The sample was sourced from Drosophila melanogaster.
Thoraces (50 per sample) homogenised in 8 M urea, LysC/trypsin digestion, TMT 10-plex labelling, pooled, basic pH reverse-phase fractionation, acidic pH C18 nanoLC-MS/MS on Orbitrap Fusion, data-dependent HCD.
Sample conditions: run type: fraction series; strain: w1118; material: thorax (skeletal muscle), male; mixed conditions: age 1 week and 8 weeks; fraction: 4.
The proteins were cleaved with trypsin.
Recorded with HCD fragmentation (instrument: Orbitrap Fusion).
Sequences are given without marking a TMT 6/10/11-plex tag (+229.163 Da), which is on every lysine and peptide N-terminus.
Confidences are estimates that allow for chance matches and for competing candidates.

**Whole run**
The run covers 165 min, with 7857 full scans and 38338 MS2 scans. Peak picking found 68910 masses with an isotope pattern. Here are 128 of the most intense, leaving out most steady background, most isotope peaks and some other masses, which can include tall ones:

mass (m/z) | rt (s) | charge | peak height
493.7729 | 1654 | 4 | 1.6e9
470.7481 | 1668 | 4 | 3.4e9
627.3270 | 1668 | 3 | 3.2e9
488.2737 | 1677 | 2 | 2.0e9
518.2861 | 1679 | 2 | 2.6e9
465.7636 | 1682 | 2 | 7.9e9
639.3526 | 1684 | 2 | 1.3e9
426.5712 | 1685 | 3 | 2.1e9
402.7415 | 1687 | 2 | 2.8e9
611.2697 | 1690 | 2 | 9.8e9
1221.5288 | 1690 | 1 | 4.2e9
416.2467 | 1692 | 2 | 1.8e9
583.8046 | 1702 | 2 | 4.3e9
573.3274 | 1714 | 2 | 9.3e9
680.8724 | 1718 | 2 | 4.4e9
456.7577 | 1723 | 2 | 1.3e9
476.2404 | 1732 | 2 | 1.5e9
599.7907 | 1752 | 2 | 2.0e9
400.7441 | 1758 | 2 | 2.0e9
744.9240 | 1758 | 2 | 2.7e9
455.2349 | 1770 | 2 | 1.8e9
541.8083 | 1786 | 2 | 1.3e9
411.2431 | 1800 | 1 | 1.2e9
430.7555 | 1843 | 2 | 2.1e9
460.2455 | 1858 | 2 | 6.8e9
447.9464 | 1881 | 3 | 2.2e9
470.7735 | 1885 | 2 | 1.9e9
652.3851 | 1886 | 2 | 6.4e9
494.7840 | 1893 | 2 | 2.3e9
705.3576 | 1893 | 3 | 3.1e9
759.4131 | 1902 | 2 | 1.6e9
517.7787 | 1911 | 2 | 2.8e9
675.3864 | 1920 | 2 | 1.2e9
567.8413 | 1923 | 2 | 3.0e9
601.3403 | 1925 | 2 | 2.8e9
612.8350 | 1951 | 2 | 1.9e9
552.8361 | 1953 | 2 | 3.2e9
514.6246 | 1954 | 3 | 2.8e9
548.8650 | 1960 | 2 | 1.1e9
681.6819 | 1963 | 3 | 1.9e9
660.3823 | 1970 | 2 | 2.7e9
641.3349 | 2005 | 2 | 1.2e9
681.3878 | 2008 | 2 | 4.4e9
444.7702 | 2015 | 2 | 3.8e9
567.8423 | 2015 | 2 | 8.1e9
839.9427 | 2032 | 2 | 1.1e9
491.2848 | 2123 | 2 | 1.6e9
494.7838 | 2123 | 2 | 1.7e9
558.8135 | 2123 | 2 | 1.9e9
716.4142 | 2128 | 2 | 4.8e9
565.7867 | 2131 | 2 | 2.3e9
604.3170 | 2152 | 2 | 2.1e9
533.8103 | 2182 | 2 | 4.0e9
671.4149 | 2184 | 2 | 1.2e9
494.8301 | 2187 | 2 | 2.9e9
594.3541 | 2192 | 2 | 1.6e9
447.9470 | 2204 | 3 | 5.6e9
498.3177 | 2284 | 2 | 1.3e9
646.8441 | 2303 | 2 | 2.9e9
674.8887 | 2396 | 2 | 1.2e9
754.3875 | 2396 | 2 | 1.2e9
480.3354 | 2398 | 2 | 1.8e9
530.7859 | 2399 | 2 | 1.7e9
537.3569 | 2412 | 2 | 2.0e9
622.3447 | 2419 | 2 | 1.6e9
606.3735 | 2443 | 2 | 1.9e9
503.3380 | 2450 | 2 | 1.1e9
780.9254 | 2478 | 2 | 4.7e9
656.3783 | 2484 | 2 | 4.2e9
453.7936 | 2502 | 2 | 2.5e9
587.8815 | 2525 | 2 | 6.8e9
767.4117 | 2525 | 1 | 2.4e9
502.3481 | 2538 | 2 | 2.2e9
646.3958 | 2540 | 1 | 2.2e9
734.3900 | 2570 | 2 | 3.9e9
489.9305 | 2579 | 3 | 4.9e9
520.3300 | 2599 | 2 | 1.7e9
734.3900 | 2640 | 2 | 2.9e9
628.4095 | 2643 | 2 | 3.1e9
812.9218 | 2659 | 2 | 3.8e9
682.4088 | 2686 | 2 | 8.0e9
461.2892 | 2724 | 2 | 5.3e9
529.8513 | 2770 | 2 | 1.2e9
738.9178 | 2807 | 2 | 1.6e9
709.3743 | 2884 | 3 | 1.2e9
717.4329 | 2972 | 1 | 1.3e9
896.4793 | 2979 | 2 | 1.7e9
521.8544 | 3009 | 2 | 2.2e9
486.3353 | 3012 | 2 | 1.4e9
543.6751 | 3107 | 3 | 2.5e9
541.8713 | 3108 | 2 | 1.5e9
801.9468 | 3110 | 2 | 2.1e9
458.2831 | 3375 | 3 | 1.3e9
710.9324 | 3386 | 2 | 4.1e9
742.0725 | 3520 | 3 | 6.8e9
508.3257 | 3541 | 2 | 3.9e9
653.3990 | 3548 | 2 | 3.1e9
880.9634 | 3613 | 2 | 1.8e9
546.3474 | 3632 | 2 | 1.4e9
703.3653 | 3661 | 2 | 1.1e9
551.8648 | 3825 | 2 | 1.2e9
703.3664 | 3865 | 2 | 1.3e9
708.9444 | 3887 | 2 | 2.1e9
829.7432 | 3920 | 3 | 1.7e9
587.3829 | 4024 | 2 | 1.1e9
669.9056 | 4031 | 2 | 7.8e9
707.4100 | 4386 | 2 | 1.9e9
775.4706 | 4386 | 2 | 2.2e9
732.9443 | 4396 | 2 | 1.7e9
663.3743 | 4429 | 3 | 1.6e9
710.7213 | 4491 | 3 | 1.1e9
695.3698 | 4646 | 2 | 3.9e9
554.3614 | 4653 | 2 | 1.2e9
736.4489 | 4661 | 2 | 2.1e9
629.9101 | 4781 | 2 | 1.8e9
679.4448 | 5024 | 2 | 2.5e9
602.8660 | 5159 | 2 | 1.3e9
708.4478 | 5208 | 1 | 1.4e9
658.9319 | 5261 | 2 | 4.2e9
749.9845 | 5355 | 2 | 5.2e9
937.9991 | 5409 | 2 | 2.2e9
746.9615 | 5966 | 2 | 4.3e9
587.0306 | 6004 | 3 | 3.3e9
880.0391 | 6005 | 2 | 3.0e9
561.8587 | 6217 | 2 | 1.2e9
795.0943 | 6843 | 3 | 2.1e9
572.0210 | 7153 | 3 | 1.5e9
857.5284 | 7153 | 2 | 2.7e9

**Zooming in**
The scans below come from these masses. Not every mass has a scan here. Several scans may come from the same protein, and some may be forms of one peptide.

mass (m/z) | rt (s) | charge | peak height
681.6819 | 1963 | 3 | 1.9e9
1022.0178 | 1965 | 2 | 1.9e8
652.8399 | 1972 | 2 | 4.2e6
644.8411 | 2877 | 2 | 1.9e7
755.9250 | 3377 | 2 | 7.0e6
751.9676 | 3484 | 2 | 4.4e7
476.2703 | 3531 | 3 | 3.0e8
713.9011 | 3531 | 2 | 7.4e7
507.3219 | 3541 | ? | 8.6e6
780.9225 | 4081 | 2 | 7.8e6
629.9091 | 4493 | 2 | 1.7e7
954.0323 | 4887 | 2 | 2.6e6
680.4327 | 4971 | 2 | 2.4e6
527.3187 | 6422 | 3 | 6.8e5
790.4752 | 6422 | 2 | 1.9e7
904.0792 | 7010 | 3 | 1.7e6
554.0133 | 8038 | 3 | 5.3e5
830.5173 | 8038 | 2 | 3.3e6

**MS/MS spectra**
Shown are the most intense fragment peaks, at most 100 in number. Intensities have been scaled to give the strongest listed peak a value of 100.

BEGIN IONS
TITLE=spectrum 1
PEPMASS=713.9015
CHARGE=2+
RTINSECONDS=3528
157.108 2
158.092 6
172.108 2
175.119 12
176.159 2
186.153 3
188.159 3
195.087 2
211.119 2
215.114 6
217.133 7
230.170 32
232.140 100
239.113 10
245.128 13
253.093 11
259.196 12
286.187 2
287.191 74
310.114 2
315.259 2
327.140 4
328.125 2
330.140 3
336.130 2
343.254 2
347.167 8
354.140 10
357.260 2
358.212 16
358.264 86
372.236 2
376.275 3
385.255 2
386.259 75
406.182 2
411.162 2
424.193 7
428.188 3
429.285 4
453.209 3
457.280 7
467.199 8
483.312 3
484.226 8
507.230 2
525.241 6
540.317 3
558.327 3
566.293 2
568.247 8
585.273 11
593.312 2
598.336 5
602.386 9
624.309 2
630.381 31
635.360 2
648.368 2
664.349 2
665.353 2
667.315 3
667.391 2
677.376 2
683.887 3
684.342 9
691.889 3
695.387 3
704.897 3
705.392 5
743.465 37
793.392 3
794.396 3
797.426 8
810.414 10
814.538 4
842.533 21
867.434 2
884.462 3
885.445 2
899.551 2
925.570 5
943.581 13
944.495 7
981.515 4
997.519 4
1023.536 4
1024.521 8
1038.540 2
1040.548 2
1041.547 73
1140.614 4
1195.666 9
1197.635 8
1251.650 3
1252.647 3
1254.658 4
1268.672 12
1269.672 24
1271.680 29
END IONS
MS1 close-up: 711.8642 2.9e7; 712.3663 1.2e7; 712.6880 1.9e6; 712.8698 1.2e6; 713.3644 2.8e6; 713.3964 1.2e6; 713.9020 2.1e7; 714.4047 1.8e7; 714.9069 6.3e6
Putative IDs:
1. GVPFLVTHDGR (high, 99%)
Assigned peaks: y1-H2O at 157.108, y1-NH3 at 158.092, y1 at 175.119, int TH-CO at 211.119, y2-NH3 at 215.114, int PF-CO at 217.133, cleaved tag at 230.170, y2 at 232.140, int TH at 239.113, int PF at 245.128, int HD at 253.093, a1 at 259.196, b1 at 287.191, int HDG at 310.114, y3-NH3 at 330.140, int THD-H2O at 336.130, y3 at 347.167, int THD at 354.140, int PFL at 358.212, a2 at 358.264, b2 at 386.259, int THDG at 411.162, int VTHD at 453.209, int VPFL at 457.280, y4-NH3 at 467.199, b3 at 483.312, y4 at 484.226, int PFLVT at 558.327, y5-NH3 at 568.247, y5 at 585.273, b9(2+) at 598.336, a4 at 602.386, b4 at 630.381, y6-NH3 at 667.315, y6 at 684.342, int PFLVTH at 695.387, p-H2O(2+) at 704.897, p-NH3(2+) at 705.392, b5 at 743.465, y7 at 797.426, a6 at 814.538, b6 at 842.533, b7-H2O at 925.570, b7 at 943.581, y8 at 944.495, y9-H2O at 1023.536, y9-NH3 at 1024.521, y9 at 1041.547, y10 at 1140.614, b9 at 1195.666

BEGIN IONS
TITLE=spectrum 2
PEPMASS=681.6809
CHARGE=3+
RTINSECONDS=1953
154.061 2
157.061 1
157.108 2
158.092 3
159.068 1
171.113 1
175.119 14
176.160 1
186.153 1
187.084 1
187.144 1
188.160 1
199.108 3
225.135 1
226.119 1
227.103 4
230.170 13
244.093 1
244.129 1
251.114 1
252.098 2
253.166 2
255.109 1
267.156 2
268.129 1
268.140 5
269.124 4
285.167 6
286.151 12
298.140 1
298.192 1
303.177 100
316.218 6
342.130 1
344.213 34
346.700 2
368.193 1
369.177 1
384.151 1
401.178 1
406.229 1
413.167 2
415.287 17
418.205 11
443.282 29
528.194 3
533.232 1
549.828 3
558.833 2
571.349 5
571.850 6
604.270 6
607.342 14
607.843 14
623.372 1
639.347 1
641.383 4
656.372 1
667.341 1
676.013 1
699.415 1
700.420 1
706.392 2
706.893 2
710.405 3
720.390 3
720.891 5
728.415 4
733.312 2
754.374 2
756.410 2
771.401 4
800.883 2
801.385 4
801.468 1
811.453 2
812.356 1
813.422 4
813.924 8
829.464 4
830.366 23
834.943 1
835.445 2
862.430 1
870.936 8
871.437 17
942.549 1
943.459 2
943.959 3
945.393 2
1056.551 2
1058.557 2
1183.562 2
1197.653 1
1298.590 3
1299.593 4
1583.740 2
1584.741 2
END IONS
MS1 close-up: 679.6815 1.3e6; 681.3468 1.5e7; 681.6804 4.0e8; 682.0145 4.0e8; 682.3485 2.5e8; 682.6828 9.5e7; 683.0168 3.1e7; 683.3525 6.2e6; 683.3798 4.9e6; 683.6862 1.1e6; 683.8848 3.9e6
Putative IDs:
1. NVPTSTLRDPEADDQR (high, 99%)
Assigned peaks: y1-H2O at 157.108, y1-NH3 at 158.092, int PT-CO at 171.113, y1 at 175.119, int PT at 199.108, int PE at 227.103, cleaved tag at 230.170, int DQ at 244.093, y2-H2O at 285.167, y2-NH3 at 286.151, int PEA at 298.140, y2 at 303.177, a1 at 316.218, int DPE at 342.130, b1 at 344.213, y3-NH3 at 401.178, int DPEA at 413.167, a2 at 415.287, y3 at 418.205, b2 at 443.282, int PEADD at 528.194, y4 at 533.232, b8(2+) at 549.828, y5 at 604.270, b9(2+) at 607.342, b9(2+) M+1 at 607.843, b4-H2O at 623.372, b4 at 641.383, int PTSTLR at 656.372, p-NH3(3+) at 676.013, a5 at 700.420, b5-H2O at 710.405, b11(2+) at 720.390, b11(2+) M+1 at 720.891, b5 at 728.415, y6 at 733.312, y14(2+) at 800.883, y14(2+) M+1 at 801.385, a6 at 801.468, b6-H2O at 811.453, y7-H2O at 812.356, b13(2+) at 813.422, b6 at 829.464, y7 at 830.366, b14-NH3(2+) at 862.430, b14(2+) at 870.936, b7 at 942.549, y8 at 945.393, y11-NH3 at 1298.590, y11-NH3 M+1 at 1299.593, y14-NH3 at 1583.740, y14-NH3 M+1 at 1584.741

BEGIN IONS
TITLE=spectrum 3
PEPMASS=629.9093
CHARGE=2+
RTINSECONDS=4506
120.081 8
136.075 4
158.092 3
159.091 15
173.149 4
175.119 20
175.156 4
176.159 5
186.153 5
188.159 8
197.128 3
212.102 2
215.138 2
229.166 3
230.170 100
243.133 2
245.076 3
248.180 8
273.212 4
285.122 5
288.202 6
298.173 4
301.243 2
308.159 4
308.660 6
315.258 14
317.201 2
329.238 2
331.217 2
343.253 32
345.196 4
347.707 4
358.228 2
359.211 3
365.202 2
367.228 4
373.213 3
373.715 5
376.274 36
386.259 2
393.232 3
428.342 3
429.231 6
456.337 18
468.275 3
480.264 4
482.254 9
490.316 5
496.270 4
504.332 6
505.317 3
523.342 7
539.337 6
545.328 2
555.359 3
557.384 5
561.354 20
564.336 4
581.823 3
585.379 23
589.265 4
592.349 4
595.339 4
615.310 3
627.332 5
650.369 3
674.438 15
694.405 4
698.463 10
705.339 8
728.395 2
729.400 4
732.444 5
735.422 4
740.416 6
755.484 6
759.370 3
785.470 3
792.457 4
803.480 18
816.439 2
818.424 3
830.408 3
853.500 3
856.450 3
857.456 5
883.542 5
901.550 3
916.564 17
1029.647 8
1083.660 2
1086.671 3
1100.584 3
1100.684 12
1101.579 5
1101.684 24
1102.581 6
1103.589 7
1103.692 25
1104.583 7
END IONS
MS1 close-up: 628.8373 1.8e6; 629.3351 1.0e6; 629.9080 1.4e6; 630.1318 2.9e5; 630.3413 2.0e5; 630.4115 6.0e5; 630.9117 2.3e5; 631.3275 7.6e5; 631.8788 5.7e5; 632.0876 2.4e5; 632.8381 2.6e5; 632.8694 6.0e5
Putative IDs:
1. LIELGQK (fairly high, 85%)
2. ILEIGQK (very low, 10%)
Assigned peaks (top candidate): cleaved tag at 230.170, a1 at 315.258, b1 at 343.253, y1 at 376.274, a2 at 428.342, b2 at 456.337, y2 at 504.332, a3 at 557.384, y3 at 561.354, b3 at 585.379, y4 at 674.438, b4 at 698.463, b5 at 755.484, y5-H2O at 785.470, y5 at 803.480, b6 at 883.542, y6 at 916.564

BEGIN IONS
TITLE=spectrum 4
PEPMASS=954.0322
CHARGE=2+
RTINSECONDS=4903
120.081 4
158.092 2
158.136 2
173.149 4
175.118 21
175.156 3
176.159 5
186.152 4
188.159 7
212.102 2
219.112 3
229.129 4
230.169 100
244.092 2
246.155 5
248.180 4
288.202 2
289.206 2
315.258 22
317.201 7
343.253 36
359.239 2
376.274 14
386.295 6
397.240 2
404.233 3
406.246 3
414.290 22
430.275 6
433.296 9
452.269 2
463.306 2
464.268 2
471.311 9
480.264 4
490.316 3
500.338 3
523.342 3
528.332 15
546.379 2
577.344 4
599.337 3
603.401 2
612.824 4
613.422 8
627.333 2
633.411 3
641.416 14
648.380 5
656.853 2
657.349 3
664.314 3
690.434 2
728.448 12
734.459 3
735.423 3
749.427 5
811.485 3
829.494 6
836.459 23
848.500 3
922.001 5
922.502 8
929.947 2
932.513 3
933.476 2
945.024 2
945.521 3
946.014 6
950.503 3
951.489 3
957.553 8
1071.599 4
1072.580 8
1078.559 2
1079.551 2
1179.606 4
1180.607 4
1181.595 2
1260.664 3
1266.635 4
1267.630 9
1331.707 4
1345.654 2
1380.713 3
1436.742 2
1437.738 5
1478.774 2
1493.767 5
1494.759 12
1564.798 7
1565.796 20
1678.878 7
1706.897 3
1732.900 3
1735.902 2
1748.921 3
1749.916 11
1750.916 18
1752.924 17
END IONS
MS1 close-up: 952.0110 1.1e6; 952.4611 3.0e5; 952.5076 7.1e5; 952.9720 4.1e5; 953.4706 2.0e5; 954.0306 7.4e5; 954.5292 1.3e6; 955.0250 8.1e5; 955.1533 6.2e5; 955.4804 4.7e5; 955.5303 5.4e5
Putative IDs:
1. LAGGLSTQNSTAFAIAR (high, 99%)
Assigned peaks: Imm-F at 120.081, y1-NH3 at 158.092, y1 at 175.118, int AF at 219.112, y2-NH3 at 229.129, cleaved tag at 230.169, y2 at 246.155, a1 at 315.258, b1 at 343.253, y3 at 359.239, a2 at 386.295, b2 at 414.290, y4 at 430.275, b3 at 471.311, a4 at 500.338, b4 at 528.332, y5 at 577.344, a5 at 613.422, b5 at 641.416, y6 at 648.380, b6 at 728.448, y7 at 749.427, b7-H2O at 811.485, b7 at 829.494, y8 at 836.459, y9-NH3 at 933.476, p-H2O(2+) at 945.024, p-NH3(2+) at 945.521, p-NH3(2+) M+1 at 946.014, y9 at 950.503, b8 at 957.553, b9 at 1071.599, y10 at 1078.559, y11 at 1179.606, y11 M+1 at 1180.607, y12 at 1266.635, y14 at 1436.742, y15 at 1493.767, y16 at 1564.798

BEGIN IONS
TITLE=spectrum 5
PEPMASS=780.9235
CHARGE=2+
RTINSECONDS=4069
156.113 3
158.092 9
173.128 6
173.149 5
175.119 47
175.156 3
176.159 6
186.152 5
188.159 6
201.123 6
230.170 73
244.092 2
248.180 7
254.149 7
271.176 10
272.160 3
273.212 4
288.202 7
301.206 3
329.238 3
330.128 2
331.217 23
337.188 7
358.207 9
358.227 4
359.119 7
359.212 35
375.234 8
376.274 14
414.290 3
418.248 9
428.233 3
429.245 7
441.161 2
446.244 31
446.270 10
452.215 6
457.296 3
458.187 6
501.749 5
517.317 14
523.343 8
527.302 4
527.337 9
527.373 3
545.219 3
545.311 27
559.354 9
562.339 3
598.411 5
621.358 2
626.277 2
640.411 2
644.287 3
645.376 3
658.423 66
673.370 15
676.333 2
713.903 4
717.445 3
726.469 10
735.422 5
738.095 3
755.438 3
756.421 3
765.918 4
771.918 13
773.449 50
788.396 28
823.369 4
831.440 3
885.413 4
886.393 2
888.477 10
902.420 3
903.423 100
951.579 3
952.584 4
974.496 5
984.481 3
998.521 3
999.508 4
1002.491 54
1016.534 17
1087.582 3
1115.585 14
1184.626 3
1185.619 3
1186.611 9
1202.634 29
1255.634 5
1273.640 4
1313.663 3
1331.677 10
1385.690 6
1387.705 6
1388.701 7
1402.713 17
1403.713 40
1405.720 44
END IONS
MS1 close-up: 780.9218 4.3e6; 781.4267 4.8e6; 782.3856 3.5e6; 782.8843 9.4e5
Putative IDs:
1. ESVQDDVIASLR (high, 99%)
Assigned peaks: y1-NH3 at 158.092, int SL-CO at 173.128, y1 at 175.119, int SL at 201.123, cleaved tag at 230.170, int QD at 244.092, int IAS-H2O at 254.149, y2-NH3 at 271.176, int IAS at 272.160, y2 at 288.202, int DDV at 330.128, a1 at 331.217, y3-NH3 at 358.207, int QDD at 359.119, b1 at 359.212, y3 at 375.234, a2 at 418.248, b2-H2O at 428.233, y4-NH3 at 429.245, b2 at 446.244, y4 at 446.270, int VQDD at 458.187, a3 at 517.317, b3-H2O at 527.302, b3 at 545.311, y5 at 559.354, y6-H2O at 640.411, a4 at 645.376, y6 at 658.423, b4 at 673.370, y7-H2O at 755.438, y7-NH3 at 756.421, p-H2O(2+) at 771.918, y7 at 773.449, b5 at 788.396, b6-H2O at 885.413, b6-NH3 at 886.393, y8 at 888.477, b6 at 903.423, a7 at 974.496, b7-H2O at 984.481, y9-H2O at 998.521, y9-NH3 at 999.508, b7 at 1002.491, y9 at 1016.534, a8 at 1087.582, b8 at 1115.585, y11-H2O at 1184.626, y11-H2O M+1 at 1185.619, b9 at 1186.611, y11 at 1202.634, b10-H2O at 1255.634, b10 at 1273.640

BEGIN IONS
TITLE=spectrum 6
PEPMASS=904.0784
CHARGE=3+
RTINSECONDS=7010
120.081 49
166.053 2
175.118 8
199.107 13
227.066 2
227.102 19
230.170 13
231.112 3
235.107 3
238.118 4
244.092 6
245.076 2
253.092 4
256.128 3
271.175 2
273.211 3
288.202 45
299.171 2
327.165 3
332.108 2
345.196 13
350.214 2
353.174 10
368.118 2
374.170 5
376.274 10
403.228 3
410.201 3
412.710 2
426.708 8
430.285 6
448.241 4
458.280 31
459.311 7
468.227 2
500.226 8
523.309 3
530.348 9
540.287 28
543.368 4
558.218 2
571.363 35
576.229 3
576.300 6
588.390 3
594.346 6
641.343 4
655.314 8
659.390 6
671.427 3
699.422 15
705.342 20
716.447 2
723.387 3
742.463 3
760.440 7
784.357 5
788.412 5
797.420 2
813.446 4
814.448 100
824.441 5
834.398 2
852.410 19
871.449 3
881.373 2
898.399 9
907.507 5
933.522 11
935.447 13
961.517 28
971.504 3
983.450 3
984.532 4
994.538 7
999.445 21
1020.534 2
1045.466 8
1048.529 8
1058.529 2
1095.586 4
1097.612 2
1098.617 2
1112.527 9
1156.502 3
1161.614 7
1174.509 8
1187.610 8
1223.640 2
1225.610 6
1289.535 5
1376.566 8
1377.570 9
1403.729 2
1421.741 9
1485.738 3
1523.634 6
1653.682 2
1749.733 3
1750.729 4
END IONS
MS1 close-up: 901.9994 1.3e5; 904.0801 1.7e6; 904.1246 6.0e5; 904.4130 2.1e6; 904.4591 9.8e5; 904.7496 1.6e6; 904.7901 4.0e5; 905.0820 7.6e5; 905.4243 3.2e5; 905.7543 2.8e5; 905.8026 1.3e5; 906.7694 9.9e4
Putative IDs:
1. DLLQDFPEFSDEFNEDHDLR (fairly high, 90%)
Assigned peaks: Imm-F at 120.081, y1 at 175.118, int PE-CO at 199.107, int DE-H2O at 227.066, int PE at 227.102, cleaved tag at 230.170, int FS at 235.107, int QD at 244.092, int DE at 245.076, int DH at 253.092, y2-NH3 at 271.175, y2 at 288.202, int SDE at 332.108, b1 at 345.196, int DHD at 368.118, int FPE at 374.170, y3 at 403.228, a2 at 430.285, b2 at 458.280, y4 at 540.287, a3 at 543.368, b3 at 571.363, int PEFSD at 576.229, y5 at 655.314, a4 at 671.427, b4 at 699.422, y6 at 784.357, b5-NH3 at 797.420, b5 at 814.448, y7-NH3 at 881.373, y7 at 898.399, a6 at 933.522, b6 at 961.517, y8 at 1045.466, y9-H2O at 1156.502, y9 at 1174.509, b8 at 1187.610, y10 at 1289.535, y11 at 1376.566, y11 M+1 at 1377.570, y12 at 1523.634, y14 at 1749.733, y14 M+1 at 1750.729

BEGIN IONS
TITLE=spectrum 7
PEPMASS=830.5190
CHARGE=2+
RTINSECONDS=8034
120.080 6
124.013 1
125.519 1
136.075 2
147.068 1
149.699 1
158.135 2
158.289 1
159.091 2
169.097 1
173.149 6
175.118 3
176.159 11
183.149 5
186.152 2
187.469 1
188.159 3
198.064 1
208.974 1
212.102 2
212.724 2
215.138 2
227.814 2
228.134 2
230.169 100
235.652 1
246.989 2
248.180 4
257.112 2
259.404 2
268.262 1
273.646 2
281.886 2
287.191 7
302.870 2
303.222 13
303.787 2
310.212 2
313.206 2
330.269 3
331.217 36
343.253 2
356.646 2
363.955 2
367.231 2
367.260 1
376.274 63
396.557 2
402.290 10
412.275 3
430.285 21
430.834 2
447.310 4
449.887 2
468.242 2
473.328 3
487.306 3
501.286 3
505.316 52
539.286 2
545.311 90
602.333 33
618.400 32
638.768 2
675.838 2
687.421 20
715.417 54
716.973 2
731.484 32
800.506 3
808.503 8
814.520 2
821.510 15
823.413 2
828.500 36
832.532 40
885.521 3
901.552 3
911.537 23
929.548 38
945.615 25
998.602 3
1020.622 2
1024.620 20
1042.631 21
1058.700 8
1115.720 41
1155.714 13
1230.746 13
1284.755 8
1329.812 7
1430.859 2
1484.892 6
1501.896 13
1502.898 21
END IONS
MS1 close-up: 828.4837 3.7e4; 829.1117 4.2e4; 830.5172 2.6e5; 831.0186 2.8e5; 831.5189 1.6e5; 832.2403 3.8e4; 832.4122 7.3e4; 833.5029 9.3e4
Putative IDs:
1. TVDGLLTLIEK (high, 99%)
Assigned peaks: int LT at 215.138, cleaved tag at 230.169, a1 at 303.222, b1 at 331.217, y1 at 376.274, a2 at 402.290, b2-H2O at 412.275, b2 at 430.285, y2-H2O at 487.306, y2 at 505.316, b3 at 545.311, b4 at 602.333, y3 at 618.400, a5 at 687.421, b5 at 715.417, y4 at 731.484, a6 at 800.506, y5-H2O at 814.520, p-H2O(2+) at 821.510, b6 at 828.500, y5 at 832.532, a7 at 901.552, b7-H2O at 911.537, b7 at 929.548, y6 at 945.615, b8-H2O at 1024.620, b8 at 1042.631, y7 at 1058.700, y8 at 1115.720, b9 at 1155.714, y9 at 1230.746, b10 at 1284.755, y10 at 1329.812

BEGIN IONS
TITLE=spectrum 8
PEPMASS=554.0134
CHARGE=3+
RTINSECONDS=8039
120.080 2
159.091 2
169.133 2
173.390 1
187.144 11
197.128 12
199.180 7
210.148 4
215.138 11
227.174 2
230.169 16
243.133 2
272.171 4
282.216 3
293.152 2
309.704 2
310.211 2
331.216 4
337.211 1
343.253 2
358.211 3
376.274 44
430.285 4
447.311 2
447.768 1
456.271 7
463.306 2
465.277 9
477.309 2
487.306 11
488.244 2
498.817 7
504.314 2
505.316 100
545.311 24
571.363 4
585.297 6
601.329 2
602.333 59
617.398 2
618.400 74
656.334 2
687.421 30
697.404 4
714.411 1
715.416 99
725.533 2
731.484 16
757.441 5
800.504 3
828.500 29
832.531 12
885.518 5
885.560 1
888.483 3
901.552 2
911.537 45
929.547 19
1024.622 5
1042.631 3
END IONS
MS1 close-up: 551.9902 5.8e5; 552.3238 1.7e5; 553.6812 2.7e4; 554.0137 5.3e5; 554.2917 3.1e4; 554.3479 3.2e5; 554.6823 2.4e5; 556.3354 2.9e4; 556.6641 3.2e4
Same neutral mass as scan 7, at another charge and at about the same time. Recurring here: scan 7's b6, b7, b8, y1, y2, y3, y4 and y5.
Putative IDs:
1. TVDGLLTLIEK (high, 99%)
Assigned peaks: int LT-CO at 187.144, int LT-H2O at 197.128, int LL-CO at 199.180, int LT at 215.138, int LL at 227.174, cleaved tag at 230.169, int IE at 243.133, y3(2+) at 309.704, b1 at 331.216, y1 at 376.274, b2 at 430.285, y2-H2O at 487.306, y2 at 505.316, b3 at 545.311, b4 at 602.333, y3 at 618.400, a5 at 687.421, b5-H2O at 697.404, b5 at 715.416, y4 at 731.484, a6 at 800.504, b6 at 828.500, y5 at 832.531, a7 at 901.552, b7-H2O at 911.537, b7 at 929.547, b8-H2O at 1024.622, b8 at 1042.631

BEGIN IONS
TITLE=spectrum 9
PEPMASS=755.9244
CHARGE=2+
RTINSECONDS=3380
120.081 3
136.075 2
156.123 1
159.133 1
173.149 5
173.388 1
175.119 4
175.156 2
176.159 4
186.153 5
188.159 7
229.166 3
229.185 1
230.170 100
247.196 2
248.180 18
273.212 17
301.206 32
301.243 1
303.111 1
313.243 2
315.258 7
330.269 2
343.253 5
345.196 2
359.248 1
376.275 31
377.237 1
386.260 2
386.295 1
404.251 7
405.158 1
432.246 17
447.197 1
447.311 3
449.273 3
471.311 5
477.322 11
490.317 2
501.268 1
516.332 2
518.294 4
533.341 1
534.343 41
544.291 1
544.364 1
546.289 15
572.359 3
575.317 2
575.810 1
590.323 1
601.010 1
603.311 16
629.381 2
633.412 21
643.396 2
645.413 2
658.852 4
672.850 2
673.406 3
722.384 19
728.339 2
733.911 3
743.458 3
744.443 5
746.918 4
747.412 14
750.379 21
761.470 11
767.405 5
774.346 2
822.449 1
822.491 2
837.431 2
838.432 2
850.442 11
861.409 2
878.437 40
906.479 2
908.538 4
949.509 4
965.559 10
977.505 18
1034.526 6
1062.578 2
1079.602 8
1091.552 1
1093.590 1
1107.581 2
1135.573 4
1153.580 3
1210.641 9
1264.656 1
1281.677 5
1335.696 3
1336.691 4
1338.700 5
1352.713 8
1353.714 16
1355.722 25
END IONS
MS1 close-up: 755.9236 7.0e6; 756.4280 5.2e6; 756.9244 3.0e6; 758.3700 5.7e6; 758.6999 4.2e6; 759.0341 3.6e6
Putative IDs:
1. AMNGFQVGTK (high, 99%)
Assigned peaks: Imm-F at 120.081, cleaved tag at 230.170, a1 at 273.212, b1 at 301.206, int MNG at 303.111, y1-NH3 at 359.248, y1 at 376.275, a2 at 404.251, b2 at 432.246, int NGFQ at 447.197, y2 at 477.322, y3-H2O at 516.332, a3 at 518.294, y3 at 534.343, b3 at 546.289, a4 at 575.317, b4 at 603.311, y4 at 633.412, a5 at 722.384, y5-H2O at 743.458, y5-NH3 at 744.443, p-H2O(2+) at 746.918, p-NH3(2+) at 747.412, b5 at 750.379, y5 at 761.470, a6 at 850.442, b6-NH3 at 861.409, b6 at 878.437, y6 at 908.538, a7 at 949.509, y7 at 965.559, b7 at 977.505, b8 at 1034.526, y8-NH3 at 1062.578, y8 at 1079.602, a9 at 1107.581, b9 at 1135.573, y9 at 1210.641

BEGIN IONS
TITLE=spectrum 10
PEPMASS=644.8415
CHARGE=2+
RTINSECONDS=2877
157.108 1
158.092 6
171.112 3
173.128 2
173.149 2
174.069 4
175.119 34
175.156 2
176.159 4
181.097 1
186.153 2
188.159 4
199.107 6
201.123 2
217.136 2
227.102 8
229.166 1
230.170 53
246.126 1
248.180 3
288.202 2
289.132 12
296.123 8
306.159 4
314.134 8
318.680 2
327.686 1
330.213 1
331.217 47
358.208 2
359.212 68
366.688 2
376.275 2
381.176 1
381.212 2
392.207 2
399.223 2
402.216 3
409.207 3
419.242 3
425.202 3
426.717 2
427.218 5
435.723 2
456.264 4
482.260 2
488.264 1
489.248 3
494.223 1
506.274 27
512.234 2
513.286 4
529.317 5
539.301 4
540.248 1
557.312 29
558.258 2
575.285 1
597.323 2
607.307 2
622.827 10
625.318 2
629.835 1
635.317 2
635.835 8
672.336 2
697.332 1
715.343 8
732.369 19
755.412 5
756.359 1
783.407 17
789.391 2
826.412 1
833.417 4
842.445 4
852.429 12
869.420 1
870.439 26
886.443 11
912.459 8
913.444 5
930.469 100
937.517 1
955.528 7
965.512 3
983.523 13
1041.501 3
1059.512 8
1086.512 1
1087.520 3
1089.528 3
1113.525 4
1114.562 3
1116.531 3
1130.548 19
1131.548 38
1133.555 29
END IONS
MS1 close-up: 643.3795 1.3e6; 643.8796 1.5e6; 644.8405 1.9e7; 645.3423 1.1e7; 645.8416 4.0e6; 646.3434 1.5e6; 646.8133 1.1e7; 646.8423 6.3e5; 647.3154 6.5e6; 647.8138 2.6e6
Putative IDs:
1. EPTPESLMR (high, 99%)
Assigned peaks: y1-H2O at 157.108, y1-NH3 at 158.092, int PT-CO at 171.112, int SL-CO at 173.128, y1 at 175.119, int PT-H2O at 181.097, int PT at 199.107, int SL at 201.123, int PE at 227.102, cleaved tag at 230.170, y2-NH3 at 289.132, int PES-H2O at 296.123, y2 at 306.159, int PES at 314.134, a1 at 331.217, b1 at 359.212, y6(2+) at 366.688, y3-NH3 at 402.216, y3 at 419.242, int PTPE at 425.202, int PESL at 427.218, b2 at 456.264, y4-H2O at 488.264, y4-NH3 at 489.248, y4 at 506.274, int PTPES at 512.234, a3 at 529.317, b3-H2O at 539.301, b3 at 557.312, int PESLM at 558.258, int PTPESL at 625.318, y5 at 635.317, p-H2O(2+) at 635.835, y6-NH3 at 715.343, y6 at 732.369, a5 at 755.412, b5 at 783.407, y7 at 833.417, a6 at 842.445, b6-H2O at 852.429, b6 at 870.439, y8-H2O at 912.459, y8-NH3 at 913.444, y8 at 930.469, a7 at 955.528, b7-H2O at 965.512, b7 at 983.523, b8 at 1114.562

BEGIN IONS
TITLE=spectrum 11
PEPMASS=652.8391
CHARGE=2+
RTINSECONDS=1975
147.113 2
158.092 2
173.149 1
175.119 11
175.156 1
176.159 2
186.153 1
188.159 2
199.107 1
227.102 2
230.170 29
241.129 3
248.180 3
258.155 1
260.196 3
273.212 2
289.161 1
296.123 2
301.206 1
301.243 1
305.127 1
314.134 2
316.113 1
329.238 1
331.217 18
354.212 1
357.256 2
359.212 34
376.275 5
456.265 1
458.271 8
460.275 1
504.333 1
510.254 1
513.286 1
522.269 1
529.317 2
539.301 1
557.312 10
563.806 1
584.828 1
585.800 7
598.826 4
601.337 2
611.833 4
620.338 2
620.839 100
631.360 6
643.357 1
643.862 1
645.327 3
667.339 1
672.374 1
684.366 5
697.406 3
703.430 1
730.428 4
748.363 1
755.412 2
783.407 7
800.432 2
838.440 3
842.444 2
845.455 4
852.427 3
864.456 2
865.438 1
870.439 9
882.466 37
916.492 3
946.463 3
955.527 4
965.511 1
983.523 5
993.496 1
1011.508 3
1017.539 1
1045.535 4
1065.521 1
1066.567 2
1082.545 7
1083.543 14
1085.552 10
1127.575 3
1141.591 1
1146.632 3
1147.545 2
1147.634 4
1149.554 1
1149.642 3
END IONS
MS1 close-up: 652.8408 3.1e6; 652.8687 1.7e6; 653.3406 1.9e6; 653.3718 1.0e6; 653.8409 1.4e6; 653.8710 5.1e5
Relative to scan 10, the neutral mass is about 16.00 Da heavier. Shared peaks include that scan's b1, b2, b3, b5, b6, b7 and y1. Moved by the same mass: that scan's y4 to 522.269, y6 to 748.363, y8 to 946.463.
Putative IDs:
1. EPTPESLM[Oxidation]R (high, 99%)
Assigned peaks: y1-NH3 at 158.092, y1 at 175.119, cleaved tag at 230.170, y2-CH4SO at 258.155, int PES-H2O at 296.123, y2-NH3 at 305.127, int PES at 314.134, a1 at 331.217, b1 at 359.212, b2 at 456.265, y4-CH4SO at 458.271, y4 at 522.269, a3 at 529.317, b3-H2O at 539.301, b3 at 557.312, p-CH4SO(2+) at 620.839, y6-CH4SO at 684.366, y6 at 748.363, a5 at 755.412, b5 at 783.407, a6 at 842.444, b6-H2O at 852.427, b6 at 870.439, y8-CH4SO at 882.466, y8 at 946.463, a7 at 955.527, b7-H2O at 965.511, b7 at 983.523

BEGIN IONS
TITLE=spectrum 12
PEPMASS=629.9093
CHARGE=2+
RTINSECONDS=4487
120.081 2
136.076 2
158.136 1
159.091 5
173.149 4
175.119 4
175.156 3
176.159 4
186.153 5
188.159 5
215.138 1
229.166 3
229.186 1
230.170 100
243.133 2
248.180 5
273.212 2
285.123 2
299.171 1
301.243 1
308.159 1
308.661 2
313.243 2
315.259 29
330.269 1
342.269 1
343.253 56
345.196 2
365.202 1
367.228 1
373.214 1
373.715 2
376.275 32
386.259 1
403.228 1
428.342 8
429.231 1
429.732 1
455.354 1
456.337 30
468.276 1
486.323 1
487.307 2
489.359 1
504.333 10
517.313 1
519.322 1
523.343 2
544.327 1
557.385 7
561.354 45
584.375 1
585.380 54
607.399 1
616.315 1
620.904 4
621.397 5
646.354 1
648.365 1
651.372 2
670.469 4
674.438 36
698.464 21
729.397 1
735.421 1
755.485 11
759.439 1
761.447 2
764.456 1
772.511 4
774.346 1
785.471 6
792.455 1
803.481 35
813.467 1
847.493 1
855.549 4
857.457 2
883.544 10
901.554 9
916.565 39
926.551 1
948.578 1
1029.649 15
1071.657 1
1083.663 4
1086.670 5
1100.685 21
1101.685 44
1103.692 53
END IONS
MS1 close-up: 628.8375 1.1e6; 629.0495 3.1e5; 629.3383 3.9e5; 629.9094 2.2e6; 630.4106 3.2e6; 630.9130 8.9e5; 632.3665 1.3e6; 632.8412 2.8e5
The same precursor as scan 3 and at about the same time. The peaks in common include that scan's b5, b6, y1, y2, y3, y4, y5 and y6.
Putative IDs:
1. LIELGQK (fairly high, 85%)
2. ILEIGQK (very low, 10%)
Assigned peaks (top candidate): int IE-CO at 215.138, cleaved tag at 230.170, int IE at 243.133, int LGQ at 299.171, a1 at 315.259, b1 at 343.253, y1 at 376.275, a2 at 428.342, b2 at 456.337, y2-H2O at 486.323, y2-NH3 at 487.307, y2 at 504.333, y3-NH3 at 544.327, a3 at 557.385, y3 at 561.354, b3 at 585.380, p-H2O(2+) at 620.904, p-NH3(2+) at 621.397, a4 at 670.469, y4 at 674.438, b4 at 698.464, b5 at 755.485, y5-H2O at 785.471, y5 at 803.481, a6 at 855.549, b6 at 883.544, y6 at 916.565

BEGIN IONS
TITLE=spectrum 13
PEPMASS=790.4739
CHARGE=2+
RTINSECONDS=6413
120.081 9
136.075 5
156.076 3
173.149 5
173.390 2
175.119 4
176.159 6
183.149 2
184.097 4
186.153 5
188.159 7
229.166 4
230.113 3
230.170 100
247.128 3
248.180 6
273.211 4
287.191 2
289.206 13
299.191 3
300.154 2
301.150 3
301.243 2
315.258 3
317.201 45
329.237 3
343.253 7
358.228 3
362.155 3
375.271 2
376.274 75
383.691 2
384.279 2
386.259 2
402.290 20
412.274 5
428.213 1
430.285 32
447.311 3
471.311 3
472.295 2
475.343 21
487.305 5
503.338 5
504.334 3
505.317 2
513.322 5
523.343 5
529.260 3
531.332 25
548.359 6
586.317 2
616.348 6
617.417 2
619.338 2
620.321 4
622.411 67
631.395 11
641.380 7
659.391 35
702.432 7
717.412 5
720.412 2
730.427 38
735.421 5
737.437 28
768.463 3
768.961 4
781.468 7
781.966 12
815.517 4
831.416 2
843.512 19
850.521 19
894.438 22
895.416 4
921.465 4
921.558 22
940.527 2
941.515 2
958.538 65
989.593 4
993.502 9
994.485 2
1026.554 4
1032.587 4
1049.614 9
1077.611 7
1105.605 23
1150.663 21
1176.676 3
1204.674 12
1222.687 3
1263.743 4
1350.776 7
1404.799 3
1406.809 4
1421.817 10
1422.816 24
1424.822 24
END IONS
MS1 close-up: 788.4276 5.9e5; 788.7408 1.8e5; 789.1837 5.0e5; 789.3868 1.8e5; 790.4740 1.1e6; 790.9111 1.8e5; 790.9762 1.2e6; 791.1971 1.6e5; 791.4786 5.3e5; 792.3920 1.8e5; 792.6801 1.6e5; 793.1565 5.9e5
Putative IDs:
1. SITQALDFVK (high, 99%)
Assigned peaks: Imm-F at 120.081, int TQ at 230.113, cleaved tag at 230.170, a1 at 289.206, int ALD at 300.154, int TQA at 301.150, b1 at 317.201, y1 at 376.274, a2 at 402.290, b2-H2O at 412.274, int QALD at 428.213, b2 at 430.285, y2 at 475.343, a3 at 503.338, b3-H2O at 513.322, b3 at 531.332, y3 at 622.411, a4 at 631.395, b4-H2O at 641.380, b4 at 659.391, a5 at 702.432, y4-NH3 at 720.412, b5 at 730.427, y4 at 737.437, p-H2O(2+) at 781.468, p-NH3(2+) at 781.966, a6 at 815.517, b6 at 843.512, y5 at 850.521, y6 at 921.558, b7-H2O at 940.527, b7-NH3 at 941.515, b7 at 958.538, y7-NH3 at 1032.587, y7 at 1049.614, a8 at 1077.611, b8 at 1105.605, y8 at 1150.663, a9 at 1176.676, b9 at 1204.674, y9 at 1263.743

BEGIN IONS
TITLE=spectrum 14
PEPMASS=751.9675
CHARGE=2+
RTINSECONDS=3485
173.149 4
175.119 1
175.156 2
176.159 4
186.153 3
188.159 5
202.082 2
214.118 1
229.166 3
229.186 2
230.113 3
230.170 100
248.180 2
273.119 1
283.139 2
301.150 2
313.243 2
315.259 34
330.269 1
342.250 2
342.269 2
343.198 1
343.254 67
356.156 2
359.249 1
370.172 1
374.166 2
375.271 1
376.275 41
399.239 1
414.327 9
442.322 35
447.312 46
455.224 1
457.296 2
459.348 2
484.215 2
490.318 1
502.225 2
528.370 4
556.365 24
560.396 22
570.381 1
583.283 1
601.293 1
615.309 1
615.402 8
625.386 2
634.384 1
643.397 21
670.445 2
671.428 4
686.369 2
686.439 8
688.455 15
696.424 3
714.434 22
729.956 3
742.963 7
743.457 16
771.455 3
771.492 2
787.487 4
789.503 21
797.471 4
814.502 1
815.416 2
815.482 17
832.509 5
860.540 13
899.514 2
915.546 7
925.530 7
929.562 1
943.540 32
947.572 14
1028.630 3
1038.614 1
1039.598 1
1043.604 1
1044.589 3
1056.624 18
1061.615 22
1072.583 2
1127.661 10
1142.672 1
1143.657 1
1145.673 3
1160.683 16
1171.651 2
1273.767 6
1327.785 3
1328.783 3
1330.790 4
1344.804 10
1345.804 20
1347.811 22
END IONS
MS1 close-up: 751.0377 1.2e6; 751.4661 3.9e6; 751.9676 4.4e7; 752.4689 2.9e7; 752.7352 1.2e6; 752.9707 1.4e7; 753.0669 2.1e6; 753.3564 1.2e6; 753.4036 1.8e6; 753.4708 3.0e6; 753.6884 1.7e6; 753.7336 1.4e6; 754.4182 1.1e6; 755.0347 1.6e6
Putative IDs:
1. LVNSATQIAK (high, 99%)
Assigned peaks: int NS at 202.082, int VN at 214.118, int TQ at 230.113, cleaved tag at 230.170, int NSA at 273.119, int VNS-H2O at 283.139, int VNS at 301.150, a1 at 315.259, int TQI at 343.198, b1 at 343.254, y1-NH3 at 359.249, int NSAT at 374.166, y1 at 376.275, a2 at 414.327, b2 at 442.322, y2 at 447.312, a3 at 528.370, b3 at 556.365, y3 at 560.396, a4 at 615.402, b4-H2O at 625.386, b4 at 643.397, y4-H2O at 670.445, y4-NH3 at 671.428, a5 at 686.439, y4 at 688.455, b5-H2O at 696.424, b5 at 714.434, p-H2O(2+) at 742.963, p-NH3(2+) at 743.457, y5-H2O at 771.492, a6 at 787.487, y5 at 789.503, b6-H2O at 797.471, b6 at 815.482, y6 at 860.540, a7 at 915.546, b7-H2O at 925.530, y7-H2O at 929.562, b7 at 943.540, y7 at 947.572, a8 at 1028.630, b8-H2O at 1038.614, b8-NH3 at 1039.598, y8-H2O at 1043.604, y8-NH3 at 1044.589, b8 at 1056.624, y8 at 1061.615, b9 at 1127.661, y9-H2O at 1142.672, y9-NH3 at 1143.657, y9 at 1160.683

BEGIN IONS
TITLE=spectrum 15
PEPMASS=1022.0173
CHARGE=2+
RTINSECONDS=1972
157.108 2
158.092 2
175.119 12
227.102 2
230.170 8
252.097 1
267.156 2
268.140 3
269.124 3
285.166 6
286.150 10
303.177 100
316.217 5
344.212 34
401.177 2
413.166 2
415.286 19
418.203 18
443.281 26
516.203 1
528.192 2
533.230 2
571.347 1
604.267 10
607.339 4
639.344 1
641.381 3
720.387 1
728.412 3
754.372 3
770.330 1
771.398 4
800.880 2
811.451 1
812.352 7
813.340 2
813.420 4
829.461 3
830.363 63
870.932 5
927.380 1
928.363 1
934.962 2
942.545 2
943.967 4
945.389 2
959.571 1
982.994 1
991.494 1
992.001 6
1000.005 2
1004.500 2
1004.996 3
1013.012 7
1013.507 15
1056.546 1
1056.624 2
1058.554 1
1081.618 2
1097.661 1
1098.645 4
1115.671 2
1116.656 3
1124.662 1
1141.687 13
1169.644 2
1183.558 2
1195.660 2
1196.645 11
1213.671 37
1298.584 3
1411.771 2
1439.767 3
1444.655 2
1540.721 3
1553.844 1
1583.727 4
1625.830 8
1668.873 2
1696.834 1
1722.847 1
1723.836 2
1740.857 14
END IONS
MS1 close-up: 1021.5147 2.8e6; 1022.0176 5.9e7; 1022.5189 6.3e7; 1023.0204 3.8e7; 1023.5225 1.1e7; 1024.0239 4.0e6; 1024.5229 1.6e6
Same neutral mass as scan 2, at another charge and at about the same time. The peaks in common include that scan's y1, y2, y3, y4, y5, y7, y8 and y14(2+).
Putative IDs:
1. NVPTSTLRDPEADDQR (high, 99%)
Assigned peaks: y1-H2O at 157.108, y1-NH3 at 158.092, y1 at 175.119, int PE at 227.102, cleaved tag at 230.170, y2-H2O at 285.166, y2-NH3 at 286.150, y2 at 303.177, a1 at 316.217, b1 at 344.212, y3-NH3 at 401.177, int DPEA at 413.166, a2 at 415.286, y3 at 418.203, b2 at 443.281, y4-NH3 at 516.203, int PEADD at 528.192, y4 at 533.230, y5 at 604.267, b9(2+) at 607.339, b4 at 641.381, b11(2+) at 720.387, b5 at 728.412, y14(2+) at 800.880, b6-H2O at 811.451, y7-H2O at 812.352, y7-NH3 at 813.340, b13(2+) at 813.420, b6 at 829.461, y7 at 830.363, b14(2+) at 870.932, y8-H2O at 927.380, y8-NH3 at 928.363, b15(2+) at 934.962, b7 at 942.545, y8 at 945.389, p-H2O(2+) at 1013.012, p-NH3(2+) at 1013.507, b8-NH3 at 1081.618, b8 at 1098.645, b9-H2O at 1195.660, b9-NH3 at 1196.645, b9 at 1213.671, y11-NH3 at 1298.584, a11 at 1411.771, b11 at 1439.767, y14-NH3 at 1583.727, b13 at 1625.830, b14-H2O at 1722.847, b14-NH3 at 1723.836, b14 at 1740.857

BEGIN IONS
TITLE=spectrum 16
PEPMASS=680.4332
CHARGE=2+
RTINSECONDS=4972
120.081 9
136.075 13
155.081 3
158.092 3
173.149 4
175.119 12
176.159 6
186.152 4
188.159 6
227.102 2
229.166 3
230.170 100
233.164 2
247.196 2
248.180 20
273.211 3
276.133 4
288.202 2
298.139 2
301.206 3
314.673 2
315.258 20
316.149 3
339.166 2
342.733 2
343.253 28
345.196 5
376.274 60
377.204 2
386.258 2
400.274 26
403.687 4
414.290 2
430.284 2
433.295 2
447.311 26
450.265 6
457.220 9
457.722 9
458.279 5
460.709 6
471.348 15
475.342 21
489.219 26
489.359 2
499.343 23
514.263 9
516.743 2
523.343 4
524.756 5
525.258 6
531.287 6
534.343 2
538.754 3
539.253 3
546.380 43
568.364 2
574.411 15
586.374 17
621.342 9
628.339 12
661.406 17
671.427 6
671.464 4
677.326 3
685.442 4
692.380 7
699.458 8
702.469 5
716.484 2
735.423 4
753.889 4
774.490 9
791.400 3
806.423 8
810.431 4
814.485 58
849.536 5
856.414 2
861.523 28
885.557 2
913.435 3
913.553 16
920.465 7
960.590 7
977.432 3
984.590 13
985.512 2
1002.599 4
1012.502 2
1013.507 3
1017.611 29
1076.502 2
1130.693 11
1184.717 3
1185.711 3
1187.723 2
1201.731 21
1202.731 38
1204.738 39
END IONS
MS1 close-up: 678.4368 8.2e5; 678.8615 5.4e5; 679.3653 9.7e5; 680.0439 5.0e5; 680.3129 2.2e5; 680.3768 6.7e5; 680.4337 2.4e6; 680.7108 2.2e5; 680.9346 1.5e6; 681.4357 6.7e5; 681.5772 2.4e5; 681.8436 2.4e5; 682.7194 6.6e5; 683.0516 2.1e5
Putative IDs:
1. LGVSLDVAK (high, 99%)
Assigned peaks: cleaved tag at 230.170, int SLD-H2O at 298.139, a1 at 315.258, int SLD at 316.149, b1 at 343.253, y1 at 376.274, b2 at 400.274, y2-NH3 at 430.284, y2 at 447.311, a3 at 471.348, b3 at 499.343, y3 at 546.380, b4-H2O at 568.364, b4 at 586.374, y4 at 661.406, p-H2O(2+) at 671.427, a5 at 671.464, b5 at 699.458, y5 at 774.490, b6 at 814.485, y6 at 861.523, a7 at 885.557, b7 at 913.553, y7 at 960.590, b8 at 984.590, y8 at 1017.611

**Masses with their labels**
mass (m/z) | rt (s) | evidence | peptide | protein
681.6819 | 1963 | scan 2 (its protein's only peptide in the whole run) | NVPTSTLRDPEADDQR | RFeSP (rests on one peptide)
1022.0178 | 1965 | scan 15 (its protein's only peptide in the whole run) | NVPTSTLRDPEADDQR | RFeSP (rests on one peptide)
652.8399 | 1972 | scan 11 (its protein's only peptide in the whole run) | EPTPESLM[Oxidation]R | Dph5 (rests on one peptide)
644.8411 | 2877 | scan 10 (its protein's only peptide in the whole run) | EPTPESLMR | Dph5 (rests on one peptide)
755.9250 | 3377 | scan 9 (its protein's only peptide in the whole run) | AMNGFQVGTK | aret-RB (rests on one peptide)
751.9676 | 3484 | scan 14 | LVNSATQIAK | Mms19
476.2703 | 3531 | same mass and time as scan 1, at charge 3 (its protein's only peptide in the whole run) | GVPFLVTHDGR | RpS4 (rests on one peptide)
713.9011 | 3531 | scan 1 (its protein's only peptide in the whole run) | GVPFLVTHDGR | RpS4 (rests on one peptide)
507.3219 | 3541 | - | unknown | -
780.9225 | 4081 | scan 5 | ESVQDDVIASLR | Mms19
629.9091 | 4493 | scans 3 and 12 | LIELGQK | Mms19
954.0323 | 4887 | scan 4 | LAGGLSTQNSTAFAIAR | UQCR-C2
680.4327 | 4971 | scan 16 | LGVSLDVAK | Dab
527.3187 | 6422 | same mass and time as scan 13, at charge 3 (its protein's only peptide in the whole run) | SITQALDFVK | l(1)G0196 (rests on one peptide)
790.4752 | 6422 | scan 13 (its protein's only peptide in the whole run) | SITQALDFVK | l(1)G0196 (rests on one peptide)
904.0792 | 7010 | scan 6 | DLLQDFPEFSDEFNEDHDLR | Dab
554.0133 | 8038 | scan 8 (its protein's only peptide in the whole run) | TVDGLLTLIEK | Cul4 (rests on one peptide)
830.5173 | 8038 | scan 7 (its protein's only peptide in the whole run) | TVDGLLTLIEK | Cul4 (rests on one peptide)

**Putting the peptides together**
- Scans 3, 5, 12 and 14: 3 peptides of MMS19 nucleotide excision repair protein (Mms19, Q95U54). These scans cover residues 19-28, 423-434 and 595-601 of its 959 residues.
- Scans 6 and 16: 2 peptides of Protein disabled (Dab, P98081). These scans cover residues 243-251 and 1184-1203 of its 2224 residues.